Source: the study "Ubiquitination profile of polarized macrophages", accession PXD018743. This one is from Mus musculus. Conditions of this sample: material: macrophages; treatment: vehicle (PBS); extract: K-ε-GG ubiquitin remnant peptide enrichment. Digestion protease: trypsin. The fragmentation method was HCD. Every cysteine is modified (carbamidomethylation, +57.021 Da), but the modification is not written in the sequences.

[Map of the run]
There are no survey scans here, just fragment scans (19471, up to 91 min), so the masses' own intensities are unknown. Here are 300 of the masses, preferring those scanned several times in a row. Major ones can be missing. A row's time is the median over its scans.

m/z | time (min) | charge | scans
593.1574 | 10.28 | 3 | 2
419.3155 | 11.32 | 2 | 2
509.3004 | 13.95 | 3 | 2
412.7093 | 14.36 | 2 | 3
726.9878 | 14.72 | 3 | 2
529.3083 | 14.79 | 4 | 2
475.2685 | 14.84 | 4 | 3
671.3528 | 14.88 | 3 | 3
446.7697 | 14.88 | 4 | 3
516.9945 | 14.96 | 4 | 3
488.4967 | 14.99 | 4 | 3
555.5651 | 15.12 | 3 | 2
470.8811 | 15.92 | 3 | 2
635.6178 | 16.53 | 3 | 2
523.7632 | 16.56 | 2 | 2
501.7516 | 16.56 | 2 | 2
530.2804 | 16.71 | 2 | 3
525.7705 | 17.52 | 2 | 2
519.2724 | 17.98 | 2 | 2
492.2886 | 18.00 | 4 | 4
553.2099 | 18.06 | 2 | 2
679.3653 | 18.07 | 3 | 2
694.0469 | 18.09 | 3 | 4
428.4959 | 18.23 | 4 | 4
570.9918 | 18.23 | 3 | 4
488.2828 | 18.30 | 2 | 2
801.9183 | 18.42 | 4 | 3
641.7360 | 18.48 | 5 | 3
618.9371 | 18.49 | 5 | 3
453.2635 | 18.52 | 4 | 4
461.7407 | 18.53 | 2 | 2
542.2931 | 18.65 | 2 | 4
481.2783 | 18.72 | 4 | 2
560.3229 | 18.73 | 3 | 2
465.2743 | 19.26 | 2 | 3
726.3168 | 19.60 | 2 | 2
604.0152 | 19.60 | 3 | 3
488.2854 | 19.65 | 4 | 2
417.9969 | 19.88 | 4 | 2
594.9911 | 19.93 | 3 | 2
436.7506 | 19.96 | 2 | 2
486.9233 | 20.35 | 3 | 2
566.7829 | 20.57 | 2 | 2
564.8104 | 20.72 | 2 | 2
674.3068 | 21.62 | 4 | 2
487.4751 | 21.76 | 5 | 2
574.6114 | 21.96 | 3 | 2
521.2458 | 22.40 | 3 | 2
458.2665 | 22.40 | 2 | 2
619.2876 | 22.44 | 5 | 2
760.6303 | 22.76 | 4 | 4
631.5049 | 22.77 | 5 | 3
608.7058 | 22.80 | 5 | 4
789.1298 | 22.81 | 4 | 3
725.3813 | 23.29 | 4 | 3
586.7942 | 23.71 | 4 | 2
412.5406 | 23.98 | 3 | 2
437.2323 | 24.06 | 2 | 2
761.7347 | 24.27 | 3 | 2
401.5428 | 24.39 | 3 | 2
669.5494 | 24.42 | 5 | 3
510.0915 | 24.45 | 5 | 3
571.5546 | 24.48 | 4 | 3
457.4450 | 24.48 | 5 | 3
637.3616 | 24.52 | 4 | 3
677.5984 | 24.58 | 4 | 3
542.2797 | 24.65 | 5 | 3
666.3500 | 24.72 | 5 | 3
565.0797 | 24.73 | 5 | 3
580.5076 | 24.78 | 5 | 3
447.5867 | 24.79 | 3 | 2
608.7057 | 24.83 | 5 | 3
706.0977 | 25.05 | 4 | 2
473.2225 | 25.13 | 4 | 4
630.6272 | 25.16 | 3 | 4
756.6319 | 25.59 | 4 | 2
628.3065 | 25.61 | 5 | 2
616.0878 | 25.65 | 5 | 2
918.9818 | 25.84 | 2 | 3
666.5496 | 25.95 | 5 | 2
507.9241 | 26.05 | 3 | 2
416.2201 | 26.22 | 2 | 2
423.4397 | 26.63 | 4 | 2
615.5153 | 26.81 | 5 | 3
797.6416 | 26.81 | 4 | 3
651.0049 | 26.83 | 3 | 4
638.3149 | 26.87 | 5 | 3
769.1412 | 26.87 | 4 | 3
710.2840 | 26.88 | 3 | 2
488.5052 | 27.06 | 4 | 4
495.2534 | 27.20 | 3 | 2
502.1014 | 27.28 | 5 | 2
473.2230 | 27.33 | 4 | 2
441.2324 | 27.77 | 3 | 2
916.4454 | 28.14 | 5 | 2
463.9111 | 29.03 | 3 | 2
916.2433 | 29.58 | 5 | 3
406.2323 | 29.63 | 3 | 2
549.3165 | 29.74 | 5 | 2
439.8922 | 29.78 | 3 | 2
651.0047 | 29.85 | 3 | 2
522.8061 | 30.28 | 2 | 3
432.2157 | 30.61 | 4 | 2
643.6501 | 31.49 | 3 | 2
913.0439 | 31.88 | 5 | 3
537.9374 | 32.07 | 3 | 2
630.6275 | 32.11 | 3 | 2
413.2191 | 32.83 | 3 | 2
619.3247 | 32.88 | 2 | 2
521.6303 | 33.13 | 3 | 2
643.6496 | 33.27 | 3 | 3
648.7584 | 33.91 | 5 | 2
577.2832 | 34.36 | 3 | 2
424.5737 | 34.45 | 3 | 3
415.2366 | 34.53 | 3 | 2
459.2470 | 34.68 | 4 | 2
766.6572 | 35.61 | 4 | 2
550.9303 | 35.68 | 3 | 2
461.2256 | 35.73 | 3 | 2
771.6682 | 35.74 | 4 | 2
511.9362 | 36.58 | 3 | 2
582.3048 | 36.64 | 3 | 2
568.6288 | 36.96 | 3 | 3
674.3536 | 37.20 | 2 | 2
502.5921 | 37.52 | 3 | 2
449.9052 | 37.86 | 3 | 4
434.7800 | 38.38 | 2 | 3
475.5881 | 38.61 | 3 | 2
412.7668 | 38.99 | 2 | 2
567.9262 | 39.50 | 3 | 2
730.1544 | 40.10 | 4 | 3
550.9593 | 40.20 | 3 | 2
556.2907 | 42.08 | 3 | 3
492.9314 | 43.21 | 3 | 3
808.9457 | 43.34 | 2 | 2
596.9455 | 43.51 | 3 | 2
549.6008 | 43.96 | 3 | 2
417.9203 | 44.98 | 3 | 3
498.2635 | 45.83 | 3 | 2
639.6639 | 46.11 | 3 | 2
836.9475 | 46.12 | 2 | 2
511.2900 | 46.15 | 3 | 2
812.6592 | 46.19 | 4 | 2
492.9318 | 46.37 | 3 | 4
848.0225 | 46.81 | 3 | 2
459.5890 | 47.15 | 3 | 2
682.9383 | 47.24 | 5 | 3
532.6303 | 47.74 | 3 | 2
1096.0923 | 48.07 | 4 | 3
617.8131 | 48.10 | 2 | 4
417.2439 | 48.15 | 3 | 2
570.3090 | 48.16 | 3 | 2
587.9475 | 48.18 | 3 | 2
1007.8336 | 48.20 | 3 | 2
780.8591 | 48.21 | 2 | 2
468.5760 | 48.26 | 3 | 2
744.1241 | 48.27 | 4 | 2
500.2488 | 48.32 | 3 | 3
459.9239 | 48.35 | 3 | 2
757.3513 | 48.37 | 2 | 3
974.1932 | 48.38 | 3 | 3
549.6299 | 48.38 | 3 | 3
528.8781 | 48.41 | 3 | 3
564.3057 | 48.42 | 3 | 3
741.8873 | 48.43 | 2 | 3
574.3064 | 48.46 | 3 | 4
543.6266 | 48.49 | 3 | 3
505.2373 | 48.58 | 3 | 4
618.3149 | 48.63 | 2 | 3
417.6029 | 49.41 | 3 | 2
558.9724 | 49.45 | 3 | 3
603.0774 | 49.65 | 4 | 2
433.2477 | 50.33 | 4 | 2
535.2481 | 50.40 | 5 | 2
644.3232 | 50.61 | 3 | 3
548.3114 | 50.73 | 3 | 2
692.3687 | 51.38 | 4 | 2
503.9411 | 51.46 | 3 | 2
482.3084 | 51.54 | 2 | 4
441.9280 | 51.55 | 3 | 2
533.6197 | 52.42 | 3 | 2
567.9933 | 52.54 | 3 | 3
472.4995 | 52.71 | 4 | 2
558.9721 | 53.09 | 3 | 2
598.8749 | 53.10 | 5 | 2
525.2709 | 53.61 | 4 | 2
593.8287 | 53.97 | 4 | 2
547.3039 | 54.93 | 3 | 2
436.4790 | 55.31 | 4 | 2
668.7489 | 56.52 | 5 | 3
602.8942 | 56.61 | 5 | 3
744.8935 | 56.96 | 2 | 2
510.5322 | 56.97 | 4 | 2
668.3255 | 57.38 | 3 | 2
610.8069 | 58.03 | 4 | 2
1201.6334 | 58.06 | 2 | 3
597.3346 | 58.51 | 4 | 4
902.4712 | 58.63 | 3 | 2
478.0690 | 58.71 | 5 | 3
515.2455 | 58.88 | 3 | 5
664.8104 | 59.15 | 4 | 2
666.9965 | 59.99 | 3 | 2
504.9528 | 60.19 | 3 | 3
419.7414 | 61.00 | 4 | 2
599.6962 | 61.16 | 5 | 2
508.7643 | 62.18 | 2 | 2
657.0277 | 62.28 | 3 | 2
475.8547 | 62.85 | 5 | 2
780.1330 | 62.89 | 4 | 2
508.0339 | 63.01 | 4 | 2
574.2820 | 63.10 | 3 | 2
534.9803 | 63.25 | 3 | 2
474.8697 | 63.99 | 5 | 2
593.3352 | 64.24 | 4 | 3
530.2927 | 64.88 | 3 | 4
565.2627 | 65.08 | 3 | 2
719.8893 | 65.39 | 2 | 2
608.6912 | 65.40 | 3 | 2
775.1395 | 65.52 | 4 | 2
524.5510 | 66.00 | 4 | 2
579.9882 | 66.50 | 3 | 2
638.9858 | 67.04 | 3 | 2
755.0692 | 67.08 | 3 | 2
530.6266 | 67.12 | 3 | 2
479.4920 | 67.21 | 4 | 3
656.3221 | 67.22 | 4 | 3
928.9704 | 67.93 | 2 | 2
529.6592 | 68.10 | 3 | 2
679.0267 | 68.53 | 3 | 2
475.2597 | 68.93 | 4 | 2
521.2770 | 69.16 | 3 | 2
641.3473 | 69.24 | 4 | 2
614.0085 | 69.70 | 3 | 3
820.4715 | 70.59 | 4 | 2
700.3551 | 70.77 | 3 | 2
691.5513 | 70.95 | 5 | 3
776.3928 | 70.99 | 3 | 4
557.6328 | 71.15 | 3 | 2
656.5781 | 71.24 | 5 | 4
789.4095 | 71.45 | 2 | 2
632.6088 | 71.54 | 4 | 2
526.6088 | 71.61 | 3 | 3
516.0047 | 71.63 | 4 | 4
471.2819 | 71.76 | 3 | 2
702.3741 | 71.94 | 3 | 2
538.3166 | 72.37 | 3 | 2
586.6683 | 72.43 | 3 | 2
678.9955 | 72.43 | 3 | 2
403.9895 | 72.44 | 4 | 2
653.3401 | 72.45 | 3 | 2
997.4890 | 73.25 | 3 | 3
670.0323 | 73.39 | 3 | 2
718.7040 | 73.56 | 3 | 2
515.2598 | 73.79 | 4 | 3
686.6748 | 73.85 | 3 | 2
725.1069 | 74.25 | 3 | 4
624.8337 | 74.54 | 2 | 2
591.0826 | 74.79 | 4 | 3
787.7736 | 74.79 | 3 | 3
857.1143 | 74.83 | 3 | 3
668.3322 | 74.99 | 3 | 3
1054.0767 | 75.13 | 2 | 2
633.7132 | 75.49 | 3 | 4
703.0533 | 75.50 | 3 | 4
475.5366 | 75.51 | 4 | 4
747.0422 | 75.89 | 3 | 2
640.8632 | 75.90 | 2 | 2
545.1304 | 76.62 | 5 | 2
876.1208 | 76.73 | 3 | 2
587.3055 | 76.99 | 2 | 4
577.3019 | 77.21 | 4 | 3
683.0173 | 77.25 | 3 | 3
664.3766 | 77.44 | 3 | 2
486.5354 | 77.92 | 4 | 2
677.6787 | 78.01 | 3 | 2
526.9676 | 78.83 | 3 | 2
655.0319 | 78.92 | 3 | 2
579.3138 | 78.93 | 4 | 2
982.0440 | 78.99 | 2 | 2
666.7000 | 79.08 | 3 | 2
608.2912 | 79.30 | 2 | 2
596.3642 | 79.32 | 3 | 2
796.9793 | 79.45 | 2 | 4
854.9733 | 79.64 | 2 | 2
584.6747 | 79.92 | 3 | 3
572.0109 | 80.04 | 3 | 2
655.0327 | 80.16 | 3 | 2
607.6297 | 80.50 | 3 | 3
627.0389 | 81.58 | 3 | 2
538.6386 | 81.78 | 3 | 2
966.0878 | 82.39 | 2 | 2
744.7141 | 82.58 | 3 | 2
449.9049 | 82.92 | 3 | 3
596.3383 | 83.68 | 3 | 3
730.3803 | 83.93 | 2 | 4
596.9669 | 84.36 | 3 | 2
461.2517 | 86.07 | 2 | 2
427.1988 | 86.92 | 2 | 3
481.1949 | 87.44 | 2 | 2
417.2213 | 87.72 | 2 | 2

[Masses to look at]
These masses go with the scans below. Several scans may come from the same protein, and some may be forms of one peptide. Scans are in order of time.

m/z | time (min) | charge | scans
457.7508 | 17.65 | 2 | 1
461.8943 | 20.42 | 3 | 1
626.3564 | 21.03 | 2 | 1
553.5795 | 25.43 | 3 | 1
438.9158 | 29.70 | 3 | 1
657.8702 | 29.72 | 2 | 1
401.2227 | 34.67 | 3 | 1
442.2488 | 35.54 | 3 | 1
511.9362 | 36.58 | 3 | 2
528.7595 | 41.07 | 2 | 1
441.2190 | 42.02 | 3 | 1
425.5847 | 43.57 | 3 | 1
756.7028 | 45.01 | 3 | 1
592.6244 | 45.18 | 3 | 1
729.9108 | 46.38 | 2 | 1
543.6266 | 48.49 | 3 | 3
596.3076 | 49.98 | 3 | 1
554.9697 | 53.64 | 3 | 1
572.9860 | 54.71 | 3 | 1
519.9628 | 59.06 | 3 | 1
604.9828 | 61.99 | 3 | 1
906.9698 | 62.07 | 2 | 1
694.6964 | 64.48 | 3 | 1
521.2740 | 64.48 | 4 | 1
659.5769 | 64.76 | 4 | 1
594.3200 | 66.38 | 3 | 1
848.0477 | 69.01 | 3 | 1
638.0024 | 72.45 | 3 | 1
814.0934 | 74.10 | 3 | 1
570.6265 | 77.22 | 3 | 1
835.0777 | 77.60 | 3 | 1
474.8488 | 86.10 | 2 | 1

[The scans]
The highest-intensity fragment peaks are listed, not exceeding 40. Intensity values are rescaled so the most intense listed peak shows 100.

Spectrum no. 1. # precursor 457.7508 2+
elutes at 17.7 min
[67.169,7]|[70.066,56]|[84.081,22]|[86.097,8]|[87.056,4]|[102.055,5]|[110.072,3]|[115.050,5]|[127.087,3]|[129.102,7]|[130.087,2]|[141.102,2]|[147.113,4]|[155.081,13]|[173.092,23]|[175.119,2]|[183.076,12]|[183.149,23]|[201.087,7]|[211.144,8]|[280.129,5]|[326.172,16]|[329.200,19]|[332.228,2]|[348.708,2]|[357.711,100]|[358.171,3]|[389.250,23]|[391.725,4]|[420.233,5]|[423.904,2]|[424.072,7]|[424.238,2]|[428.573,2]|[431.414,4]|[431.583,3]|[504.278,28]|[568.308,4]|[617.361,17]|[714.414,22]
Interpretation: EAPIDK(gg)K, strong, 85% or EAPLDK(gg)K, very weak, 10%
Annotation, assuming the first:
  147.113 y1
  389.250 y2
  504.278 y3
  617.361 y4
  714.414 y5
  357.711 y5(2+)
  201.087 b2
  129.102 y1-H2O
  130.087 y1-NH3
  348.708 y5-H2O(2+)
  183.076 b2-H2O
  280.129 b3-H2O
  102.055 a1
  173.092 a2
  183.149 int. PI-CO
  211.144 int. PI
  326.172 int. PID
  358.171 int. DK(gg)
  568.308 int. PIDK(gg)
  70.066 imm. P
  84.081 imm. K-NH3
  86.097 imm. L/I

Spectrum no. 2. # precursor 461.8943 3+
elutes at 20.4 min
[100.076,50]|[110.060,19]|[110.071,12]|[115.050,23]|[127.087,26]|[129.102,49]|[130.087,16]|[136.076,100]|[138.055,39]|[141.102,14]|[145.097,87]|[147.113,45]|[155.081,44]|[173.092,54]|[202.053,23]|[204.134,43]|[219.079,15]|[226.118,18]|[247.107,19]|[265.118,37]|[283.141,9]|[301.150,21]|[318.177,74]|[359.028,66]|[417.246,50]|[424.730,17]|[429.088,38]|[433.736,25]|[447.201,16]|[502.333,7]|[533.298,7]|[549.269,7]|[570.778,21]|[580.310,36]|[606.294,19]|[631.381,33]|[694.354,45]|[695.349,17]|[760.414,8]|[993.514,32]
Interpretation: ATAM(ox)GK(gg)NYVNGK, very strong, 99%
Annotation:
  147.113 y1
  204.134 y2
  318.177 y3
  417.246 y4
  580.310 y5
  694.354 y6
  993.514 y8
  570.778 y9(2+)
  606.294 y10(2+)
  173.092 b2
  129.102 y1-H2O
  130.087 y1-NH3
  301.150 y3-NH3
  155.081 b2-H2O
  226.118 b3-H2O
  145.097 a2
  219.079 int. AM(ox)
  447.201 int. M(ox)GK(gg)
  136.076 imm. Y

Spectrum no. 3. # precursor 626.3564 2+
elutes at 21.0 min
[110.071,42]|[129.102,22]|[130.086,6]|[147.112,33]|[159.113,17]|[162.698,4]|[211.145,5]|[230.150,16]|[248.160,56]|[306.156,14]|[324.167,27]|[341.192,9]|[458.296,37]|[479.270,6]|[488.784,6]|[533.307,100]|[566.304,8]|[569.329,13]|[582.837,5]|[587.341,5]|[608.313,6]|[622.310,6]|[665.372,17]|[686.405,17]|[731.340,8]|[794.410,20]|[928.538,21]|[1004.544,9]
Interpretation: SVHK(gg)VEPITK, very strong, 99%
Annotation:
  147.112 y1
  248.160 y2
  458.296 y4
  587.341 y5
  686.405 y6
  928.538 y7
  533.307 y8(2+)
  582.837 y9(2+)
  324.167 b3
  566.304 b4
  665.372 b5
  794.410 b6
  1004.544 b8
  129.102 y1-H2O
  130.086 y1-NH3
  230.150 y2-H2O
  569.329 y5-H2O
  306.156 b3-H2O
  159.113 a2
  211.145 int. PI
  479.270 int. VHK(gg)
  608.313 int. HK(gg)VE
  110.071 imm. H

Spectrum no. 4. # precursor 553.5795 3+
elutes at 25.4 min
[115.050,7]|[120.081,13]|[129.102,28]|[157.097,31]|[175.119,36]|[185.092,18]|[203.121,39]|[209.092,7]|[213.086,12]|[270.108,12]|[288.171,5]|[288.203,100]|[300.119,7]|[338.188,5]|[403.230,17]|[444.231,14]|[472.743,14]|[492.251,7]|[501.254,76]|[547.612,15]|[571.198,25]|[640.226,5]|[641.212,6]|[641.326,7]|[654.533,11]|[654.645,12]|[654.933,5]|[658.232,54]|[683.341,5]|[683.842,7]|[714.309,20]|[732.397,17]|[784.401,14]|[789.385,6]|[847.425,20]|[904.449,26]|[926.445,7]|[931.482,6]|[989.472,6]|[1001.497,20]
Interpretation: SPDNEDPGDSK(gg)DIR, very strong, 99%
Annotation:
  175.119 y1
  288.203 y2
  403.230 y3
  732.397 y5
  847.425 y6
  904.449 y7
  1001.497 y8
  501.254 y8(2+)
  185.092 b2
  300.119 b3
  658.232 b6
  492.251 y8-H2O(2+)
  640.226 b6-H2O
  157.097 a2
  213.086 int. PD
  270.108 int. DPG
  571.198 int. PDNED
  714.309 int. PGDSK(gg)D

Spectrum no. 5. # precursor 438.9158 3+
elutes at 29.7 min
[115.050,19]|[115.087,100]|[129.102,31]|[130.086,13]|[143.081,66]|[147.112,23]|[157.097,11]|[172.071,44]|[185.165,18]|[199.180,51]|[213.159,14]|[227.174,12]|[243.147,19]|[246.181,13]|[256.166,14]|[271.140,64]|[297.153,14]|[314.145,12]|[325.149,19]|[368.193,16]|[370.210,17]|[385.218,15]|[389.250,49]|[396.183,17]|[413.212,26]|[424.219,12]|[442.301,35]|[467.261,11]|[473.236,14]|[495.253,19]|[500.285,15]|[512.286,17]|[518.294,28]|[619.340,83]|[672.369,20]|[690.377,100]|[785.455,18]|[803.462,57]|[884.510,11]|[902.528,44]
Interpretation: AANGVVLATEK(gg)K, very strong, 99%
Annotation:
  147.112 y1
  389.250 y2
  518.294 y3
  619.340 y4
  690.377 y5
  803.462 y6
  902.528 y7
  143.081 b2
  314.145 b4
  413.212 b5
  512.286 b6
  129.102 y1-H2O
  130.086 y1-NH3
  500.285 y3-H2O
  672.369 y5-H2O
  785.455 y6-H2O
  884.510 y7-H2O
  396.183 b5-NH3
  495.253 b6-NH3
  115.087 a2
  385.218 a5
  157.097 int. GV
  172.071 int. NG
  185.165 int. VL-CO
  213.159 int. VL
  256.166 int. GVV
  271.140 int. NGV
  370.210 int. NGVV
  473.236 int. TEK(gg)

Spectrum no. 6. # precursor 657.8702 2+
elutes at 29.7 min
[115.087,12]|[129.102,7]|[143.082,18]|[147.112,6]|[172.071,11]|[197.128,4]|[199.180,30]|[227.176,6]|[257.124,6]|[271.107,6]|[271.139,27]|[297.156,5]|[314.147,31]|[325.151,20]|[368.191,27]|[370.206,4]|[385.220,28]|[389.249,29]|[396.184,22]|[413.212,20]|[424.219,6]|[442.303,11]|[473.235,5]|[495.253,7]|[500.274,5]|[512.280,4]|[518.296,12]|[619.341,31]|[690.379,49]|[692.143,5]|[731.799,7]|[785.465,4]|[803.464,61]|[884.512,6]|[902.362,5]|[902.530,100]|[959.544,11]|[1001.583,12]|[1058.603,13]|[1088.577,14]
Same neutral mass as scan 5, in a different charge state and at about the same time. Shared peaks include scan 5's b6, y1, y2, y3, y4, y5, y6 and y7.
Interpretation: AANGVVLATEK(gg)K, very strong, 99%
Annotation:
  147.112 y1
  389.249 y2
  518.296 y3
  619.341 y4
  690.379 y5
  803.464 y6
  902.530 y7
  1001.583 y8
  1058.603 y9
  143.082 b2
  257.124 b3
  314.147 b4
  413.212 b5
  512.280 b6
  129.102 y1-H2O
  500.274 y3-H2O
  785.465 y6-H2O
  884.512 y7-H2O
  396.184 b5-NH3
  495.253 b6-NH3
  115.087 a2
  385.220 a5
  172.071 int. NG
  271.139 int. NGV
  370.206 int. NGVV
  473.235 int. TEK(gg)

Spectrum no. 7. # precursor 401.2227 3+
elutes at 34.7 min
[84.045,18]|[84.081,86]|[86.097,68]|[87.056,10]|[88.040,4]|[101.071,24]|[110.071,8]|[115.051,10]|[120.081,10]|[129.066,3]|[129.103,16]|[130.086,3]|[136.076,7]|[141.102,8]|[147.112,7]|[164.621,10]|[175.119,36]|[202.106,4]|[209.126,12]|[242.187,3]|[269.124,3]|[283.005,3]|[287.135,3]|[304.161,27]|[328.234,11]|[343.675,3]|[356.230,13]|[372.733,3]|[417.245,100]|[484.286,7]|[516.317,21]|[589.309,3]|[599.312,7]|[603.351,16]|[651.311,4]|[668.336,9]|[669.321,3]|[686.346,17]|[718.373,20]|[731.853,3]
Interpretation: K(gg)LQDSVLER, very strong, 99%
Annotation:
  175.119 y1
  304.161 y2
  417.245 y3
  209.126 y3(2+)
  516.317 y4
  603.351 y5
  718.373 y6
  356.230 b2
  484.286 b3
  599.312 b4
  686.346 b5
  343.675 b5(2+)
  287.135 y2-NH3
  668.336 b5-H2O
  669.321 b5-NH3
  328.234 a2
  84.045 imm. E-H2O
  86.097 imm. L/I
  88.040 imm. D
  101.071 imm. Q

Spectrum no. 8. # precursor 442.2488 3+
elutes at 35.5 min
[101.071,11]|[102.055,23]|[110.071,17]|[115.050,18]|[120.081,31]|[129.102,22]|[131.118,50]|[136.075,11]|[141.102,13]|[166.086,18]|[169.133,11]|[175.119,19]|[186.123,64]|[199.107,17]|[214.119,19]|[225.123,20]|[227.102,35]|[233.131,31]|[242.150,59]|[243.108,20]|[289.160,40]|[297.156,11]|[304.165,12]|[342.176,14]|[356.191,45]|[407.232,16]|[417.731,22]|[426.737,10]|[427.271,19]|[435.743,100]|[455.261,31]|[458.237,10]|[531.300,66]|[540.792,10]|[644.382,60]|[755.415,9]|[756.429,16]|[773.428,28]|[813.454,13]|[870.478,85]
Interpretation: LQNVPELK(gg)NR, very strong, 99%
Annotation:
  175.119 y1
  289.160 y2
  531.300 y3
  644.382 y4
  773.428 y5
  870.478 y6
  435.743 y6(2+)
  242.150 b2
  356.191 b3
  455.261 b4
  755.415 y5-H2O
  426.737 y6-H2O(2+)
  225.123 b2-NH3
  186.123 int. NV-CO
  199.107 int. PE-CO
  214.119 int. NV
  227.102 int. PE
  243.108 int. QN
  342.176 int. QNV
  101.071 imm. Q
  102.055 imm. E

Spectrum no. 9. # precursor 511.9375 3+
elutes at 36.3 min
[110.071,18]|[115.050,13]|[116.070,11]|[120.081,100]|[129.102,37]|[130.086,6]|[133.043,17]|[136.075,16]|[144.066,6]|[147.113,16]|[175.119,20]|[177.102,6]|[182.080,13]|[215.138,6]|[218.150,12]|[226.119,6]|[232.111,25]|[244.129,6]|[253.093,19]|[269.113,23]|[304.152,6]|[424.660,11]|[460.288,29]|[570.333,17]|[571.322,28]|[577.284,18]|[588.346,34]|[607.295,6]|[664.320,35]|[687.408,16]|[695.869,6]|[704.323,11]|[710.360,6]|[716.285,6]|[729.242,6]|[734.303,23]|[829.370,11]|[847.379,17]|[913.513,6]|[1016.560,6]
Interpretation: (ac)-TMDKSELVQK(gg)AK, very strong, 99%
Annotation:
  147.113 y1
  218.150 y2
  460.288 y3
  588.346 y4
  687.408 y5
  695.869 y11(2+)
  144.066 b1
  734.303 b6
  847.379 b7
  129.102 y1-H2O
  130.086 y1-NH3
  570.333 y4-H2O
  571.322 y4-NH3
  716.285 b6-H2O
  829.370 b7-H2O
  116.070 a1

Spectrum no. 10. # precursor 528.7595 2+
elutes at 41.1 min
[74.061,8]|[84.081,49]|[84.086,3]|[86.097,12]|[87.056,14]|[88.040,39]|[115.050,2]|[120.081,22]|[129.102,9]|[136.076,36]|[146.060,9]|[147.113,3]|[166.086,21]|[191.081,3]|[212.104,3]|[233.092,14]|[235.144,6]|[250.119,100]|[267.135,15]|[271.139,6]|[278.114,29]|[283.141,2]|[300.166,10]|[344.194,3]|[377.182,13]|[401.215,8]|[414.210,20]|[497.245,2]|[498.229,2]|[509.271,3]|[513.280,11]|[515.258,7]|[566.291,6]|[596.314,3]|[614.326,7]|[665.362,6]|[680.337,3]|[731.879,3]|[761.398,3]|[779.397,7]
Interpretation: NYVNGK(gg)TF, very strong, 99%
Annotation:
  166.086 y1
  267.135 y2
  509.271 y3
  566.291 y4
  680.337 y5
  779.397 y6
  278.114 b2
  377.182 b3
  761.398 y6-H2O
  87.056 a1
  250.119 a2
  271.139 int. VNG
  300.166 int. GK(gg)
  344.194 int. K(gg)T
  401.215 int. GK(gg)T
  414.210 int. NGK(gg)
  513.280 int. VNGK(gg)
  515.258 int. NGK(gg)T
  74.061 imm. T
  120.081 imm. F
  136.076 imm. Y

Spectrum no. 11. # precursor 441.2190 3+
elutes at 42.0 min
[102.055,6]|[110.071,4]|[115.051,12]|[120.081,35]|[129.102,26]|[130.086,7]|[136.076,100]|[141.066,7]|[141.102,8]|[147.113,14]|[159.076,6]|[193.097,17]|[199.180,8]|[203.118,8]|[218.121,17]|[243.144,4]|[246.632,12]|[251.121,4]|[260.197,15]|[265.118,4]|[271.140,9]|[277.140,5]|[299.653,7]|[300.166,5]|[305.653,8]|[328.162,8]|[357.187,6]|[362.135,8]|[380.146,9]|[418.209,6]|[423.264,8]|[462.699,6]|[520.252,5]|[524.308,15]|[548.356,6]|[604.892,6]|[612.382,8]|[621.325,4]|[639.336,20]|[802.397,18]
Interpretation: GK(gg)GYYDTYLK, very strong, 99%
Annotation:
  147.113 y1
  260.197 y2
  423.264 y3
  524.308 y4
  639.336 y5
  802.397 y6
  300.166 b2
  357.187 b3
  520.252 b4
  129.102 y1-H2O
  130.086 y1-NH3
  621.325 y5-H2O
  265.118 int. TY
  362.135 int. YDT-H2O
  380.146 int. YDT
  136.076 imm. Y

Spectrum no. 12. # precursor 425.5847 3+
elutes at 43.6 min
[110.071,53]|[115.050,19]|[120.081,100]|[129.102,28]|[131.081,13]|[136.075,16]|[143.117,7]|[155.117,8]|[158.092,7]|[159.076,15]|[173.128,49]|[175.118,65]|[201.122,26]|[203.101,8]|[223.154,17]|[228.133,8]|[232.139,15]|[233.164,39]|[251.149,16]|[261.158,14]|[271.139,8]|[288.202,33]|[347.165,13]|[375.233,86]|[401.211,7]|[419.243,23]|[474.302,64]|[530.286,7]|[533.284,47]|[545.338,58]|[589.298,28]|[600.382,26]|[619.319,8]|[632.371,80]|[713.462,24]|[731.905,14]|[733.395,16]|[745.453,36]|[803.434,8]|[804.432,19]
Interpretation: LSSK(gg)LSAVSLR, very strong, 99%
Annotation:
  175.118 y1
  288.202 y2
  375.233 y3
  474.302 y4
  545.338 y5
  632.371 y6
  745.453 y7
  201.122 b2
  530.286 b4
  158.092 y1-NH3
  173.128 a2
  131.081 int. SA-CO
  159.076 int. SA

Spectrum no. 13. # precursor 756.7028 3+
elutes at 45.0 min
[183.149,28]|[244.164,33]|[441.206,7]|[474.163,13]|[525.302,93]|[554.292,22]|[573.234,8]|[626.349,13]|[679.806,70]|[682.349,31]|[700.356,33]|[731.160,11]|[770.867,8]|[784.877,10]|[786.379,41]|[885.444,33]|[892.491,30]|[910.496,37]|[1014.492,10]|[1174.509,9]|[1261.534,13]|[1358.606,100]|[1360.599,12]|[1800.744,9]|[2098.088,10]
Interpretation: ESK(gg)LQPLPSCEVCTPPSPK, very strong, 99%
Annotation:
  244.164 y2
  525.302 y5
  626.349 y6
  786.379 y7
  885.444 y8
  1014.492 y9
  1174.509 y10
  1358.606 y12
  679.806 y12(2+)
  784.877 y14(2+)
  700.356 b5
  910.496 b7
  441.206 b3-H2O
  554.292 b4-H2O
  682.349 b5-H2O
  892.491 b7-H2O
  474.163 int. PSCE
  573.234 int. PSCEV

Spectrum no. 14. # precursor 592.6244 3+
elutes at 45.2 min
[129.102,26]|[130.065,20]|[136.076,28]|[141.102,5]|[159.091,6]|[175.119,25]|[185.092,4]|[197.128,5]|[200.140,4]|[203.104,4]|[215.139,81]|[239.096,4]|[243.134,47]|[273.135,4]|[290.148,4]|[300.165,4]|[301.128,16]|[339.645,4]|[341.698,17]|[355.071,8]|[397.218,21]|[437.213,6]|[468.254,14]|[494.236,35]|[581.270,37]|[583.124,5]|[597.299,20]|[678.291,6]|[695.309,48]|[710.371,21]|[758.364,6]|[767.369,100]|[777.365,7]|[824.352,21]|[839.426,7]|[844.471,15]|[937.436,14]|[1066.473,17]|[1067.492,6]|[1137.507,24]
Interpretation: LEPGK(gg)AELENSGFDR, very strong, 99%
Annotation:
  175.119 y1
  290.148 y2
  437.213 y3
  494.236 y4
  581.270 y5
  695.309 y6
  824.352 y7
  937.436 y8
  1066.473 y9
  1137.507 y10
  767.369 y13(2+)
  243.134 b2
  839.426 b7
  678.291 y6-NH3
  339.645 y6-NH3(2+)
  758.364 y13-H2O(2+)
  215.139 a2
  300.165 int. GK(gg)
  397.218 int. PGK(gg)
  468.254 int. PGK(gg)A
  597.299 int. PGK(gg)AE

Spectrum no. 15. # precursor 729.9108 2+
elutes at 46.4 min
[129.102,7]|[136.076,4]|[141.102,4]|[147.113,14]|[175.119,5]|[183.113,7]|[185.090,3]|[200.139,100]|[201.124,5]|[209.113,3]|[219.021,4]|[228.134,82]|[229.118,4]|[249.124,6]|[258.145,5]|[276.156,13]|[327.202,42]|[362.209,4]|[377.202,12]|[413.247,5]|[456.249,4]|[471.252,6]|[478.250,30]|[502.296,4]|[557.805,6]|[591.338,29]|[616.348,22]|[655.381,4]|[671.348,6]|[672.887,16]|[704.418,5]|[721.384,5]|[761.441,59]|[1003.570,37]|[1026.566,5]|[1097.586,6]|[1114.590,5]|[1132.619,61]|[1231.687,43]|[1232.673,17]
Interpretation: NLVEK(gg)GILTTEK, very strong, 99%
Annotation:
  147.113 y1
  276.156 y2
  377.202 y3
  478.250 y4
  591.338 y5
  704.418 y6
  761.441 y7
  1003.570 y8
  502.296 y8(2+)
  1132.619 y9
  1231.687 y10
  616.348 y10(2+)
  672.887 y11(2+)
  228.134 b2
  327.202 b3
  456.249 b4
  129.102 y1-H2O
  258.145 y2-H2O
  557.805 y9-H2O(2+)
  200.139 a2
  201.124 int. VE-CO
  229.118 int. VE
  413.247 int. K(gg)GI

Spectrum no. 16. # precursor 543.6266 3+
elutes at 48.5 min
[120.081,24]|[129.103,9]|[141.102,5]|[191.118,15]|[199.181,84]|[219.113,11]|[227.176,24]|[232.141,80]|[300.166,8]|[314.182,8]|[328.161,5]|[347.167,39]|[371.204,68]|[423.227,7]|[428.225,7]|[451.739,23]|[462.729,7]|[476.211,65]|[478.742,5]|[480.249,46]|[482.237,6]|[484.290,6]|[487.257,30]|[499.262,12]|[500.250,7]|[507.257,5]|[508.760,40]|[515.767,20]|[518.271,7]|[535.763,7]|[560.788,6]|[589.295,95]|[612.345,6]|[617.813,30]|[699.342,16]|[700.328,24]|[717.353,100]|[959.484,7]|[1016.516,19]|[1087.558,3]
Interpretation: unassigned

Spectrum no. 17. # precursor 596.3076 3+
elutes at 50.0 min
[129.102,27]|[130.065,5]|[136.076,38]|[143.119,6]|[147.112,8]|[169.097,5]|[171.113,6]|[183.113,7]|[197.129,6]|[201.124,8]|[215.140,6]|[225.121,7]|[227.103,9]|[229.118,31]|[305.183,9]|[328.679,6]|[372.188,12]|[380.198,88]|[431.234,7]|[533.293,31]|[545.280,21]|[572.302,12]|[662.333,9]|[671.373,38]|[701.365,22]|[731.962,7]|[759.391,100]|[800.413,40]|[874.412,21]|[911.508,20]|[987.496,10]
Interpretation: TK(gg)DLVELDPEVEGTK, very strong, 99%
Annotation:
  147.112 y1
  305.183 y3
  533.293 y5
  662.333 y6
  759.391 y7
  380.198 y7(2+)
  874.412 y8
  987.496 y9
  572.302 b4
  671.373 b5
  800.413 b6
  129.102 y1-H2O
  201.124 int. DL-CO
  227.103 int. PE
  229.118 int. DL

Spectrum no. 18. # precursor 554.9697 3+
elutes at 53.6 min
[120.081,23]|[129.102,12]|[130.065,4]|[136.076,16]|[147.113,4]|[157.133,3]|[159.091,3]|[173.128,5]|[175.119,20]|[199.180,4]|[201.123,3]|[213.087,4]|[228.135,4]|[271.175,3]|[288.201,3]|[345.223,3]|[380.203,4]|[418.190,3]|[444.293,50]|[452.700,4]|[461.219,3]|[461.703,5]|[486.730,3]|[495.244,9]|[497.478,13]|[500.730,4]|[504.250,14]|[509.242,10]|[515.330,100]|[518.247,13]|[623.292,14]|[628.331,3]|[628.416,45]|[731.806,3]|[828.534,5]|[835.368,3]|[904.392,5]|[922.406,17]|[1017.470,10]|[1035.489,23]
Interpretation: K(gg)HQDPDSLIAGVIR, very strong, 99%
Annotation:
  175.119 y1
  288.201 y2
  444.293 y4
  515.330 y5
  628.416 y6
  828.534 y8
  380.203 b2
  623.292 b4
  835.368 b6
  418.190 b6(2+)
  922.406 b7
  461.703 b7(2+)
  1035.489 b8
  518.247 b8(2+)
  271.175 y2-NH3
  904.392 b7-H2O
  452.700 b7-H2O(2+)
  1017.470 b8-H2O
  509.242 b8-H2O(2+)
  173.128 int. SL-CO
  201.123 int. SL
  213.087 int. DP
  228.135 int. AGV

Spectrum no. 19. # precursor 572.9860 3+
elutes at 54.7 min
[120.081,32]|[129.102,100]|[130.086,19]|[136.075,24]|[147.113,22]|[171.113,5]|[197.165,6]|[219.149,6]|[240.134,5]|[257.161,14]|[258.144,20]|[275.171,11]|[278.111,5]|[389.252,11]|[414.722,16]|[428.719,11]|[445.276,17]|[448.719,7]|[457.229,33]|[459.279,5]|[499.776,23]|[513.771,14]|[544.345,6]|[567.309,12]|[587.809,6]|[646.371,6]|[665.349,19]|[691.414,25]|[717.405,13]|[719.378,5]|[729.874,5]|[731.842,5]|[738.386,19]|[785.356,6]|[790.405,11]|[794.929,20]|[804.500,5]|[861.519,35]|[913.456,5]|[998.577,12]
Interpretation: KLFNESHGIFVGLQK, very strong, 99%
Annotation:
  147.113 y1
  275.171 y2
  445.276 y4
  544.345 y5
  691.414 y6
  804.500 y7
  861.519 y8
  998.577 y9
  738.386 y13(2+)
  794.929 y14(2+)
  389.252 b3
  719.378 b6
  428.719 b7(2+)
  913.456 b8
  457.229 b8(2+)
  513.771 b9(2+)
  665.349 b12(2+)
  129.102 y1-H2O
  130.086 y1-NH3
  257.161 y2-H2O
  258.144 y2-NH3
  729.874 y13-NH3(2+)
  448.719 b8-NH3(2+)
  567.309 precursor-NH3(3+)
  171.113 int. GI
  120.081 imm. F

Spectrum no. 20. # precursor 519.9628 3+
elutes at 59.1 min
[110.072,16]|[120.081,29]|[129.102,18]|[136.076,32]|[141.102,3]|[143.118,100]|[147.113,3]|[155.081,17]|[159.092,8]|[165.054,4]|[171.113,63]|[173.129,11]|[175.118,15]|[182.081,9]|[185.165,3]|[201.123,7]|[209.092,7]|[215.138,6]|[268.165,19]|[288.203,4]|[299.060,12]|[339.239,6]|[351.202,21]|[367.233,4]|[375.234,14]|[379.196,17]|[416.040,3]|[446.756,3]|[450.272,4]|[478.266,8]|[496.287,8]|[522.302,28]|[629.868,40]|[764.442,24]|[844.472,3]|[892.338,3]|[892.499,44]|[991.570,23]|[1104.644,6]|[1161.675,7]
Interpretation: AVEPGLVQK(gg)FSLR, very strong, 99%
Annotation:
  175.118 y1
  288.203 y2
  375.234 y3
  522.302 y4
  764.442 y5
  892.499 y6
  446.756 y6(2+)
  991.570 y7
  496.287 y7(2+)
  1104.644 y8
  1161.675 y9
  629.868 y10(2+)
  171.113 b2
  379.196 b4-H2O
  143.118 a2
  155.081 int. PG
  173.129 int. SL-CO
  201.123 int. SL
  268.165 int. PGL
  367.233 int. PGLV
  120.081 imm. F

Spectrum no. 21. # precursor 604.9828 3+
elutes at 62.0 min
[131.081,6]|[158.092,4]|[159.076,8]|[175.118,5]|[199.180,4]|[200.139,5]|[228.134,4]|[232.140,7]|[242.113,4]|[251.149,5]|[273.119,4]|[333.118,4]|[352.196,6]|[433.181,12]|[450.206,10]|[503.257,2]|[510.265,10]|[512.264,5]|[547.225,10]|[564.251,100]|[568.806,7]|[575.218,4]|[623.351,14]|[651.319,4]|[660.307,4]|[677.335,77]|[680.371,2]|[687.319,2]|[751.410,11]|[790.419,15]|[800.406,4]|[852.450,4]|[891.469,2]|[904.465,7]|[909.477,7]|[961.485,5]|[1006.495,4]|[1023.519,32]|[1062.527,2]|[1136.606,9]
Interpretation: ASTLHLQTGNLLNW(diox)GR, strong, 90%
Annotation:
  175.118 y1
  232.140 y2
  450.206 y3
  564.251 y4
  677.335 y5
  790.419 y6
  904.465 y7
  961.485 y8
  1062.527 y9
  159.076 b2
  510.265 b5
  623.351 b6
  751.410 b7
  852.450 b8
  909.477 b9
  1023.519 b10
  512.264 b10(2+)
  1136.606 b11
  568.806 b11(2+)
  158.092 y1-NH3
  433.181 y3-NH3
  547.225 y4-NH3
  660.307 y5-NH3
  242.113 b3-H2O
  891.469 b9-H2O
  1006.495 b10-NH3
  503.257 b10-H2O(2+)
  131.081 a2
  200.139 int. NL-CO
  228.134 int. NL
  251.149 int. LH
  273.119 int. TGN
  333.118 int. NW(diox)
  352.196 int. TLH

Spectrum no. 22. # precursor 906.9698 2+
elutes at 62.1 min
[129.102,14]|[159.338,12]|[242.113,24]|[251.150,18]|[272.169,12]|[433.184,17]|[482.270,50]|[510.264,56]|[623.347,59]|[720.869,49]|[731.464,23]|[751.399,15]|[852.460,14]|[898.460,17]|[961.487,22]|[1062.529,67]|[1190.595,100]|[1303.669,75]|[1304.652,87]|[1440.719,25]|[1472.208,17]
Interpretation: ASTLHLQTGNLLNW(diox)GR, very weak, 35%
Annotation:
  961.487 y8
  1062.529 y9
  1190.595 y10
  1303.669 y11
  1440.719 y12
  720.869 y12(2+)
  510.264 b5
  623.347 b6
  751.399 b7
  852.460 b8
  433.184 y3-NH3
  242.113 b3-H2O
  482.270 a5
  898.460 precursor-NH3(2+)
  251.150 int. LH

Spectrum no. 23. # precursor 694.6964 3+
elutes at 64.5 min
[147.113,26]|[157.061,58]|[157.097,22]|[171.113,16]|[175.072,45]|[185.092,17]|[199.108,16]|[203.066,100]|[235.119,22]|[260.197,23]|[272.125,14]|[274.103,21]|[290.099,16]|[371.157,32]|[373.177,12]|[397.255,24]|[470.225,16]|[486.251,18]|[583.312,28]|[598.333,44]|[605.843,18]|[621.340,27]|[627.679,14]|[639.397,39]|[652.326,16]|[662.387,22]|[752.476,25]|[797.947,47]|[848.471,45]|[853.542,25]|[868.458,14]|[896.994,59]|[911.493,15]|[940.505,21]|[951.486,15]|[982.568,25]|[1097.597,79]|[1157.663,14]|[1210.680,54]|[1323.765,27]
Interpretation: SDSPTGDVLLDETLK(gg)HIK, very strong, 99%
Annotation:
  147.113 y1
  260.197 y2
  397.255 y3
  639.397 y4
  752.476 y5
  982.568 y7
  1097.597 y8
  1210.680 y9
  605.843 y9(2+)
  1323.765 y10
  662.387 y10(2+)
  797.947 y13(2+)
  848.471 y14(2+)
  896.994 y15(2+)
  598.333 y15(3+)
  940.505 y16(2+)
  203.066 b2
  290.099 b3
  175.072 a2
  157.097 int. SP-CO
  171.113 int. PT-CO
  185.092 int. SP
  199.108 int. PT
  272.125 int. GDV
  274.103 int. TGD
  371.157 int. PTGD
  470.225 int. PTGDV
  583.312 int. PTGDVL

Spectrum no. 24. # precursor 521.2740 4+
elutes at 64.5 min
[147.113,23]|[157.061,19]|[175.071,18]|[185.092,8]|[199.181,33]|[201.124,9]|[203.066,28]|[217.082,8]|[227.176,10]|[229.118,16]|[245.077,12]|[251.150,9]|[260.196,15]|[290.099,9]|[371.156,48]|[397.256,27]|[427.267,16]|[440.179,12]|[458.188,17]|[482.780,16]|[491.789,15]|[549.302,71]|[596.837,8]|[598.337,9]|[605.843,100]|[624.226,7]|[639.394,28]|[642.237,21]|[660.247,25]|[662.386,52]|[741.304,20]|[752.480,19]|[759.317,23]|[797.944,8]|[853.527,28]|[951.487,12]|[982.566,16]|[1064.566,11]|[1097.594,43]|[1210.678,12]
The same neutral mass as scan 23, at another charge and at about the same time. Shared peaks include scan 23's y5, y7, y8, y9, y9(2+), y10(2+), y13(2+) and y15(3+).
Interpretation: SDSPTGDVLLDETLK(gg)HIK, very strong, 99%
Annotation:
  147.113 y1
  260.196 y2
  397.256 y3
  639.394 y4
  752.480 y5
  853.527 y6
  427.267 y6(2+)
  982.566 y7
  491.789 y7(2+)
  1097.594 y8
  549.302 y8(2+)
  1210.678 y9
  605.843 y9(2+)
  662.386 y10(2+)
  797.944 y13(2+)
  598.337 y15(3+)
  203.066 b2
  290.099 b3
  660.247 b7
  759.317 b8
  482.780 y7-H2O(2+)
  596.837 y9-H2O(2+)
  642.237 b7-H2O
  741.304 b8-H2O
  175.071 a2
  185.092 int. SP
  199.181 int. LL-CO
  201.124 int. LD-CO
  217.082 int. DE-CO
  227.176 int. LL
  229.118 int. LD
  245.077 int. DE
  251.150 int. HI
  371.156 int. PTGD

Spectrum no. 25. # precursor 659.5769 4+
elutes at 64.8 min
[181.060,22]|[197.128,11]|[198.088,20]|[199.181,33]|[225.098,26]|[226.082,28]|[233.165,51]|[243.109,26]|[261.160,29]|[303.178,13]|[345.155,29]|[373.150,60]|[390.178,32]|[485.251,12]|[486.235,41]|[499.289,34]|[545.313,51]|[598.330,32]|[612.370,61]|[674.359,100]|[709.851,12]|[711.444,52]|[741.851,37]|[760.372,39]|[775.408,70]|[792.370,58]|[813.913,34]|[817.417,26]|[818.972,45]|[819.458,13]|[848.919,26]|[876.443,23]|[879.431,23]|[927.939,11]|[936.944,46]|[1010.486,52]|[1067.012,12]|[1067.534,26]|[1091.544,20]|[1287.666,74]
Interpretation: QNFLLFDMTTHPVTNTTEK(gg)QR, very strong, 99%
Annotation:
  303.178 y2
  545.313 y3
  674.359 y4
  775.408 y5
  876.443 y6
  1091.544 y8
  1287.666 y10
  813.913 y13(2+)
  879.431 y14(2+)
  936.944 y15(2+)
  1010.486 y16(2+)
  1067.012 y17(2+)
  243.109 b2
  390.178 b3
  927.939 y15-H2O(2+)
  225.098 b2-H2O
  226.082 b2-NH3
  373.150 b3-NH3
  485.251 b4-H2O
  486.235 b4-NH3
  598.330 b5-H2O
  197.128 int. PV
  233.165 int. FL-CO
  261.160 int. FL

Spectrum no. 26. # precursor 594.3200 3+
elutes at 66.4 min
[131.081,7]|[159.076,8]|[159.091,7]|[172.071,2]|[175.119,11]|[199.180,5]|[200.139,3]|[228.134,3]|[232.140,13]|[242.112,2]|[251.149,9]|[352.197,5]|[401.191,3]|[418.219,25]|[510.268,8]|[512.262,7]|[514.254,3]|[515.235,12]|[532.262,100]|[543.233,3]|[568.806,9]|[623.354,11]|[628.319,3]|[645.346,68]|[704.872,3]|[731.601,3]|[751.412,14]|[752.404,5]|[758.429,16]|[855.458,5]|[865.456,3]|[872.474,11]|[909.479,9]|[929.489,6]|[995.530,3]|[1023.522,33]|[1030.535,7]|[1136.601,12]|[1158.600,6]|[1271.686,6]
Relative to scan 21, this peptide measures about 31.99 Da lighter. Recurring here: that scan's b7, b9, b10, b10(2+), b11, b11(2+), y1 and y2. Moved by the same mass: that scan's y3 to 418.219, y4 to 532.262, y5 to 645.346, y6 to 758.429, y7 to 872.474.
Interpretation: ASTLHLQTGNLLNWGR, very strong, 99%
Annotation:
  175.119 y1
  232.140 y2
  418.219 y3
  532.262 y4
  645.346 y5
  758.429 y6
  872.474 y7
  929.489 y8
  1030.535 y9
  1158.600 y10
  1271.686 y11
  704.872 y12(2+)
  855.458 y15(2+)
  159.076 b2
  510.268 b5
  623.354 b6
  751.412 b7
  909.479 b9
  1023.522 b10
  512.262 b10(2+)
  1136.601 b11
  568.806 b11(2+)
  401.191 y3-NH3
  514.254 y4-H2O
  515.235 y4-NH3
  628.319 y5-NH3
  752.404 y13-H2O(2+)
  242.112 b3-H2O
  131.081 a2
  995.530 a10
  172.071 int. GN
  200.139 int. NL-CO
  228.134 int. NL
  251.149 int. LH
  352.197 int. TLH
  159.091 imm. W

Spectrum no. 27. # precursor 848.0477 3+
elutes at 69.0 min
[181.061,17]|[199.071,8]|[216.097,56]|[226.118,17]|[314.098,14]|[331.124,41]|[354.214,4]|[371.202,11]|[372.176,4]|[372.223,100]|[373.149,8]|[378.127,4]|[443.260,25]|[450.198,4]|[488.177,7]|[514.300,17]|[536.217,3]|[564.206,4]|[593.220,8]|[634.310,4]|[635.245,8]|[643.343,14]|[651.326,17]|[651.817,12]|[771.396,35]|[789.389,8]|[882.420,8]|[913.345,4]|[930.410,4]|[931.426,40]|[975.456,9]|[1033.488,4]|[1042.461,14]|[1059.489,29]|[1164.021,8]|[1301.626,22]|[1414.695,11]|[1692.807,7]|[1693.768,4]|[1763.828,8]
Interpretation: SQDFDWADYLK(gg)QCGAEAAPQK, very strong, 99%
Annotation:
  372.223 y3
  443.260 y4
  514.300 y5
  643.343 y6
  771.396 y8
  931.426 y9
  1059.489 y10
  1301.626 y11
  1414.695 y12
  789.389 y13(2+)
  1692.807 y14
  1763.828 y15
  882.420 y15(2+)
  975.456 y16(2+)
  1164.021 y19(2+)
  216.097 b2
  331.124 b3
  593.220 b5
  354.214 y3-H2O
  1042.461 y10-NH3
  199.071 b2-NH3
  314.098 b3-NH3
  226.118 int. PQ
  371.202 int. K(gg)Q
  373.149 int. DWA
  378.127 int. DFD
  488.177 int. DWAD
  536.217 int. WADY
  564.206 int. DFDW

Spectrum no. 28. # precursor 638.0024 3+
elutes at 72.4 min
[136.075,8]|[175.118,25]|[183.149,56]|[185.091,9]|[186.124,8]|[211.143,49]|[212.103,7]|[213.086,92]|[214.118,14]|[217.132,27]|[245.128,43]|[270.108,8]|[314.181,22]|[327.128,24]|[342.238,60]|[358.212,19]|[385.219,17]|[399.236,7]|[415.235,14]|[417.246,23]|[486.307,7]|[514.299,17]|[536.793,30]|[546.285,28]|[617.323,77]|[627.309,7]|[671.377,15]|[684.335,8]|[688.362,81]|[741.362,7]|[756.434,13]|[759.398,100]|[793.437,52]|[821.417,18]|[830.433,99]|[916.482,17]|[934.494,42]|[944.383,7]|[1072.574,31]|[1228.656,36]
Interpretation: GGPDPFLGVK(gg)AAAAELER, very strong, 99%
Annotation:
  175.118 y1
  417.246 y3
  546.285 y4
  617.323 y5
  688.362 y6
  759.398 y7
  830.433 y8
  1072.574 y9
  536.793 y9(2+)
  1228.656 y11
  671.377 y12(2+)
  793.437 y14(2+)
  212.103 b3
  327.128 b4
  684.335 b7
  741.362 b8
  399.236 y3-H2O
  185.091 int. PD-CO
  213.086 int. PD
  214.118 int. AAA
  217.132 int. PF-CO
  245.128 int. PF
  270.108 int. GPD
  314.181 int. K(gg)A
  358.212 int. PFL
  385.219 int. K(gg)AA
  415.235 int. PFLG
  514.299 int. PFLGV
  627.309 int. PDPFLG
  756.434 int. PFLGVK(gg)

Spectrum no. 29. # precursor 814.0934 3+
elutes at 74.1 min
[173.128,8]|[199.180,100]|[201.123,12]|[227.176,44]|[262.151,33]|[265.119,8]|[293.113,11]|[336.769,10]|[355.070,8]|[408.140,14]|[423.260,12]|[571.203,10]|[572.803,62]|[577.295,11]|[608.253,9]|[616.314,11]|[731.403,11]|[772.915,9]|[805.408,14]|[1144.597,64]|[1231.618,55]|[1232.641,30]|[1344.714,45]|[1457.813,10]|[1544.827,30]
Interpretation: LIYEDYVSILSPK(gg)EVSLDSR, strong, 90%
Annotation:
  262.151 y2
  577.295 y5
  805.408 y7
  1144.597 y9
  572.803 y9(2+)
  1231.618 y10
  616.314 y10(2+)
  1344.714 y11
  1544.827 y13
  772.915 y13(2+)
  227.176 b2
  199.180 a2
  173.128 int. SI-CO
  201.123 int. SI
  265.119 int. YE-CO
  293.113 int. YE
  408.140 int. YED
  571.203 int. YEDY

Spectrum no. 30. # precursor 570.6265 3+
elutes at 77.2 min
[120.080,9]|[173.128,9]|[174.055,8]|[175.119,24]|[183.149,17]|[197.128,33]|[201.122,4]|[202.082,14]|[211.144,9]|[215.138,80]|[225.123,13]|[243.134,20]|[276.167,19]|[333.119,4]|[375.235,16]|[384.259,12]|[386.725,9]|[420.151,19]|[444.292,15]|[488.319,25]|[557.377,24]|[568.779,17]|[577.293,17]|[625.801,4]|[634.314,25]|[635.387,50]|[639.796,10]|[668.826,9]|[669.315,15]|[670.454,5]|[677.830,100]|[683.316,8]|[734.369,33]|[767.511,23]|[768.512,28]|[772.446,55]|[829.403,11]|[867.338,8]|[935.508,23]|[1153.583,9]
Interpretation: ELLSNW(diox)YHFLVTR, strong, 90%
Annotation:
  175.119 y1
  276.167 y2
  375.235 y3
  488.319 y4
  635.387 y5
  772.446 y6
  386.725 y6(2+)
  935.508 y7
  1153.583 y8
  577.293 y8(2+)
  634.314 y9(2+)
  677.830 y10(2+)
  734.369 y11(2+)
  243.134 b2
  568.779 y8-NH3(2+)
  625.801 y9-NH3(2+)
  668.826 y10-H2O(2+)
  669.315 y10-NH3(2+)
  225.123 b2-H2O
  215.138 a2
  173.128 int. LS-CO
  201.122 int. LS
  202.082 int. SN
  333.119 int. NW(diox)
  420.151 int. SNW(diox)
  120.080 imm. F

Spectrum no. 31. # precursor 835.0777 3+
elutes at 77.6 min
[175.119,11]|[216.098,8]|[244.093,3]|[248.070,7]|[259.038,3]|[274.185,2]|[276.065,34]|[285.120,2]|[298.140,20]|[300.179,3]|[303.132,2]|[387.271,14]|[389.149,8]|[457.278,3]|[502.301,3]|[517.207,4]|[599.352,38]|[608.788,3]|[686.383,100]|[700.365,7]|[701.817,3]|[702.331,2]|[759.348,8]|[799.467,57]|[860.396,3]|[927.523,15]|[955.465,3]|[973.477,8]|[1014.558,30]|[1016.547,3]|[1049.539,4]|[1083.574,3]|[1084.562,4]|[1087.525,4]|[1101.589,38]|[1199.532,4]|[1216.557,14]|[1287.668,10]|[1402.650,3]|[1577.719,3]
Interpretation: DCIQK(gg)TLNEWSSQISPDLVR, very strong, 99%
Annotation:
  175.119 y1
  274.185 y2
  387.271 y3
  502.301 y4
  599.352 y5
  300.179 y5(2+)
  686.383 y6
  799.467 y7
  927.523 y8
  1014.558 y9
  1101.589 y10
  1287.668 y11
  276.065 b2
  389.149 b3
  517.207 b4
  759.348 b5
  860.396 b6
  973.477 b7
  1087.525 b8
  1216.557 b9
  608.788 b9(2+)
  1402.650 b10
  1083.574 y10-H2O
  1084.562 y10-NH3
  1049.539 y17-NH3(2+)
  955.465 b7-H2O
  1199.532 b9-NH3
  248.070 a2
  216.098 int. SQ
  244.093 int. NE
  285.120 int. SSQ-H2O
  303.132 int. SSQ
  457.278 int. K(gg)TL

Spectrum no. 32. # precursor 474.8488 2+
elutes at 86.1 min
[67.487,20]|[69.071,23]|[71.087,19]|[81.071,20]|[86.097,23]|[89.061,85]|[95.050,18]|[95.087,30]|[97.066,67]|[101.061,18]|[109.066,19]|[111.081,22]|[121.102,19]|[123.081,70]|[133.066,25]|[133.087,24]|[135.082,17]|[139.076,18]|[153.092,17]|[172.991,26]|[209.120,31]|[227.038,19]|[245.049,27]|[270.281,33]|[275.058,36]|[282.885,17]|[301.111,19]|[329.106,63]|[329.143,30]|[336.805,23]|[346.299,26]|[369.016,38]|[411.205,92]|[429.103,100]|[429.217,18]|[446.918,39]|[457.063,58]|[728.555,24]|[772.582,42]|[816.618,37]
Interpretation: unidentified

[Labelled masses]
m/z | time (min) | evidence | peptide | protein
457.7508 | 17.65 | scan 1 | EAPIDK(gg)K | Myl12b (or a close relative)
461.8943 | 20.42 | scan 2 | ATAM(ox)GK(gg)NYVNGK | Psma2
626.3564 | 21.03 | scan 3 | SVHK(gg)VEPITK | Psma2
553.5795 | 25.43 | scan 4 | SPDNEDPGDSK(gg)DIR | Golph3l
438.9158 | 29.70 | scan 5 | AANGVVLATEK(gg)K | Psma2
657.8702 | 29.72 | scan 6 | AANGVVLATEK(gg)K | Psma2
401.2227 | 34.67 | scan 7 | K(gg)LQDSVLER | Golph3l
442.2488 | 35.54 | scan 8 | LQNVPELK(gg)NR | Tbc1d17
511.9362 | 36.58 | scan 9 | (ac)-TMDKSELVQK(gg)AK | Ywhab
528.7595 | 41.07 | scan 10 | NYVNGK(gg)TF | Psma2
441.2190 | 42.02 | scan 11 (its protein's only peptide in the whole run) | GK(gg)GYYDTYLK | Mthfs (rests on one peptide)
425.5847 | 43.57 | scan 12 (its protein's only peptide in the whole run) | LSSK(gg)LSAVSLR | Snx17 (rests on one peptide)
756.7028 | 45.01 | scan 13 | ESK(gg)LQPLPSCEVCTPPSPK | Rgs19
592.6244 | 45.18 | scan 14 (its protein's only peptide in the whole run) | LEPGK(gg)AELENSGFDR | Usp37 (rests on one peptide)
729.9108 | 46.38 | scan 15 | NLVEK(gg)GILTTEK | Golph3l
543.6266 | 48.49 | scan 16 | unlabelled | -
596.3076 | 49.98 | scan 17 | TK(gg)DLVELDPEVEGTK | Golph3l
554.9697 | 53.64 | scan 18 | K(gg)HQDPDSLIAGVIR | Tbc1d17
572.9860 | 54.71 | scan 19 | KLFNESHGIFVGLQK | Nup85
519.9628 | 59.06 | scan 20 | AVEPGLVQK(gg)FSLR | Hexosyltransferase (Q80TE1)
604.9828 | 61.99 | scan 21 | ASTLHLQTGNLLNW(diox)GR | Gclm
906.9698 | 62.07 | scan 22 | ASTLHLQTGNLLNW(diox)GR (only a guess) | Gclm, if the peptide is right
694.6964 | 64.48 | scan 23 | SDSPTGDVLLDETLK(gg)HIK | Golph3l
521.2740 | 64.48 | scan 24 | SDSPTGDVLLDETLK(gg)HIK | Golph3l
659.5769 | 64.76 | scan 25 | QNFLLFDMTTHPVTNTTEK(gg)QR | Golph3l
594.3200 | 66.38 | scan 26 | ASTLHLQTGNLLNWGR | Gclm
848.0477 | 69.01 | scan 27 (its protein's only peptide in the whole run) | SQDFDWADYLK(gg)QCGAEAAPQK | Sfmbt1 (rests on one peptide)
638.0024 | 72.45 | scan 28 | GGPDPFLGVK(gg)AAAAELER | Hexosyltransferase (Q80TE1)
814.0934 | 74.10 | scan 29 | LIYEDYVSILSPK(gg)EVSLDSR | Rgs19
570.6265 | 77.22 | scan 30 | ELLSNW(diox)YHFLVTR | Nup85
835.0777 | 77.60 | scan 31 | DCIQK(gg)TLNEWSSQISPDLVR | Gclm
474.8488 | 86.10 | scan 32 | unlabelled | -

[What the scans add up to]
- Scans 2, 3, 5, 6 and 10: 4 peptides of Proteasome subunit alpha type-2 (Psma2, P49722). These scans cover residues 40-51, 61-70 and 160-173 of its 234 residues.
- Scans 4, 7, 15, 17, 23, 24 and 25: 6 peptides of Golgi phosphoprotein 3-like (Golph3l, Q8R088). These scans cover residues 32-45, 110-127, 166-198, 202-210 and 254-268 of its 285 residues.
- Scans 8 and 18: 2 peptides of TBC1 domain family member 17 (Tbc1d17, Q8BYH7). These scans cover residues 23-36 and 296-305 of its 645 residues.
- Scans 13 and 29: 2 peptides of Regulator of G-protein signaling 19 (Rgs19, Q9CX84). These scans cover residues 64-82 and 141-160 of its 216 residues.
- Scans 19 and 30: 2 peptides of Nuclear pore complex protein Nup85 (Nup85, Q8R480). These scans cover residues 70-84 and 299-311 of its 656 residues.
- Scans 20 and 28: 2 peptides of Hexosyltransferase (mKIAA1402, Q80TE1). These scans cover residues 551-568 and 730-742 of its 783 residues.
- Scans 21, 26 and 31: 2 peptides of Glutamate--cysteine ligase regulatory subunit (Gclm, O09172). These scans cover residues 15-30 and 45-64 of its 274 residues. Scan 22 may belong here too.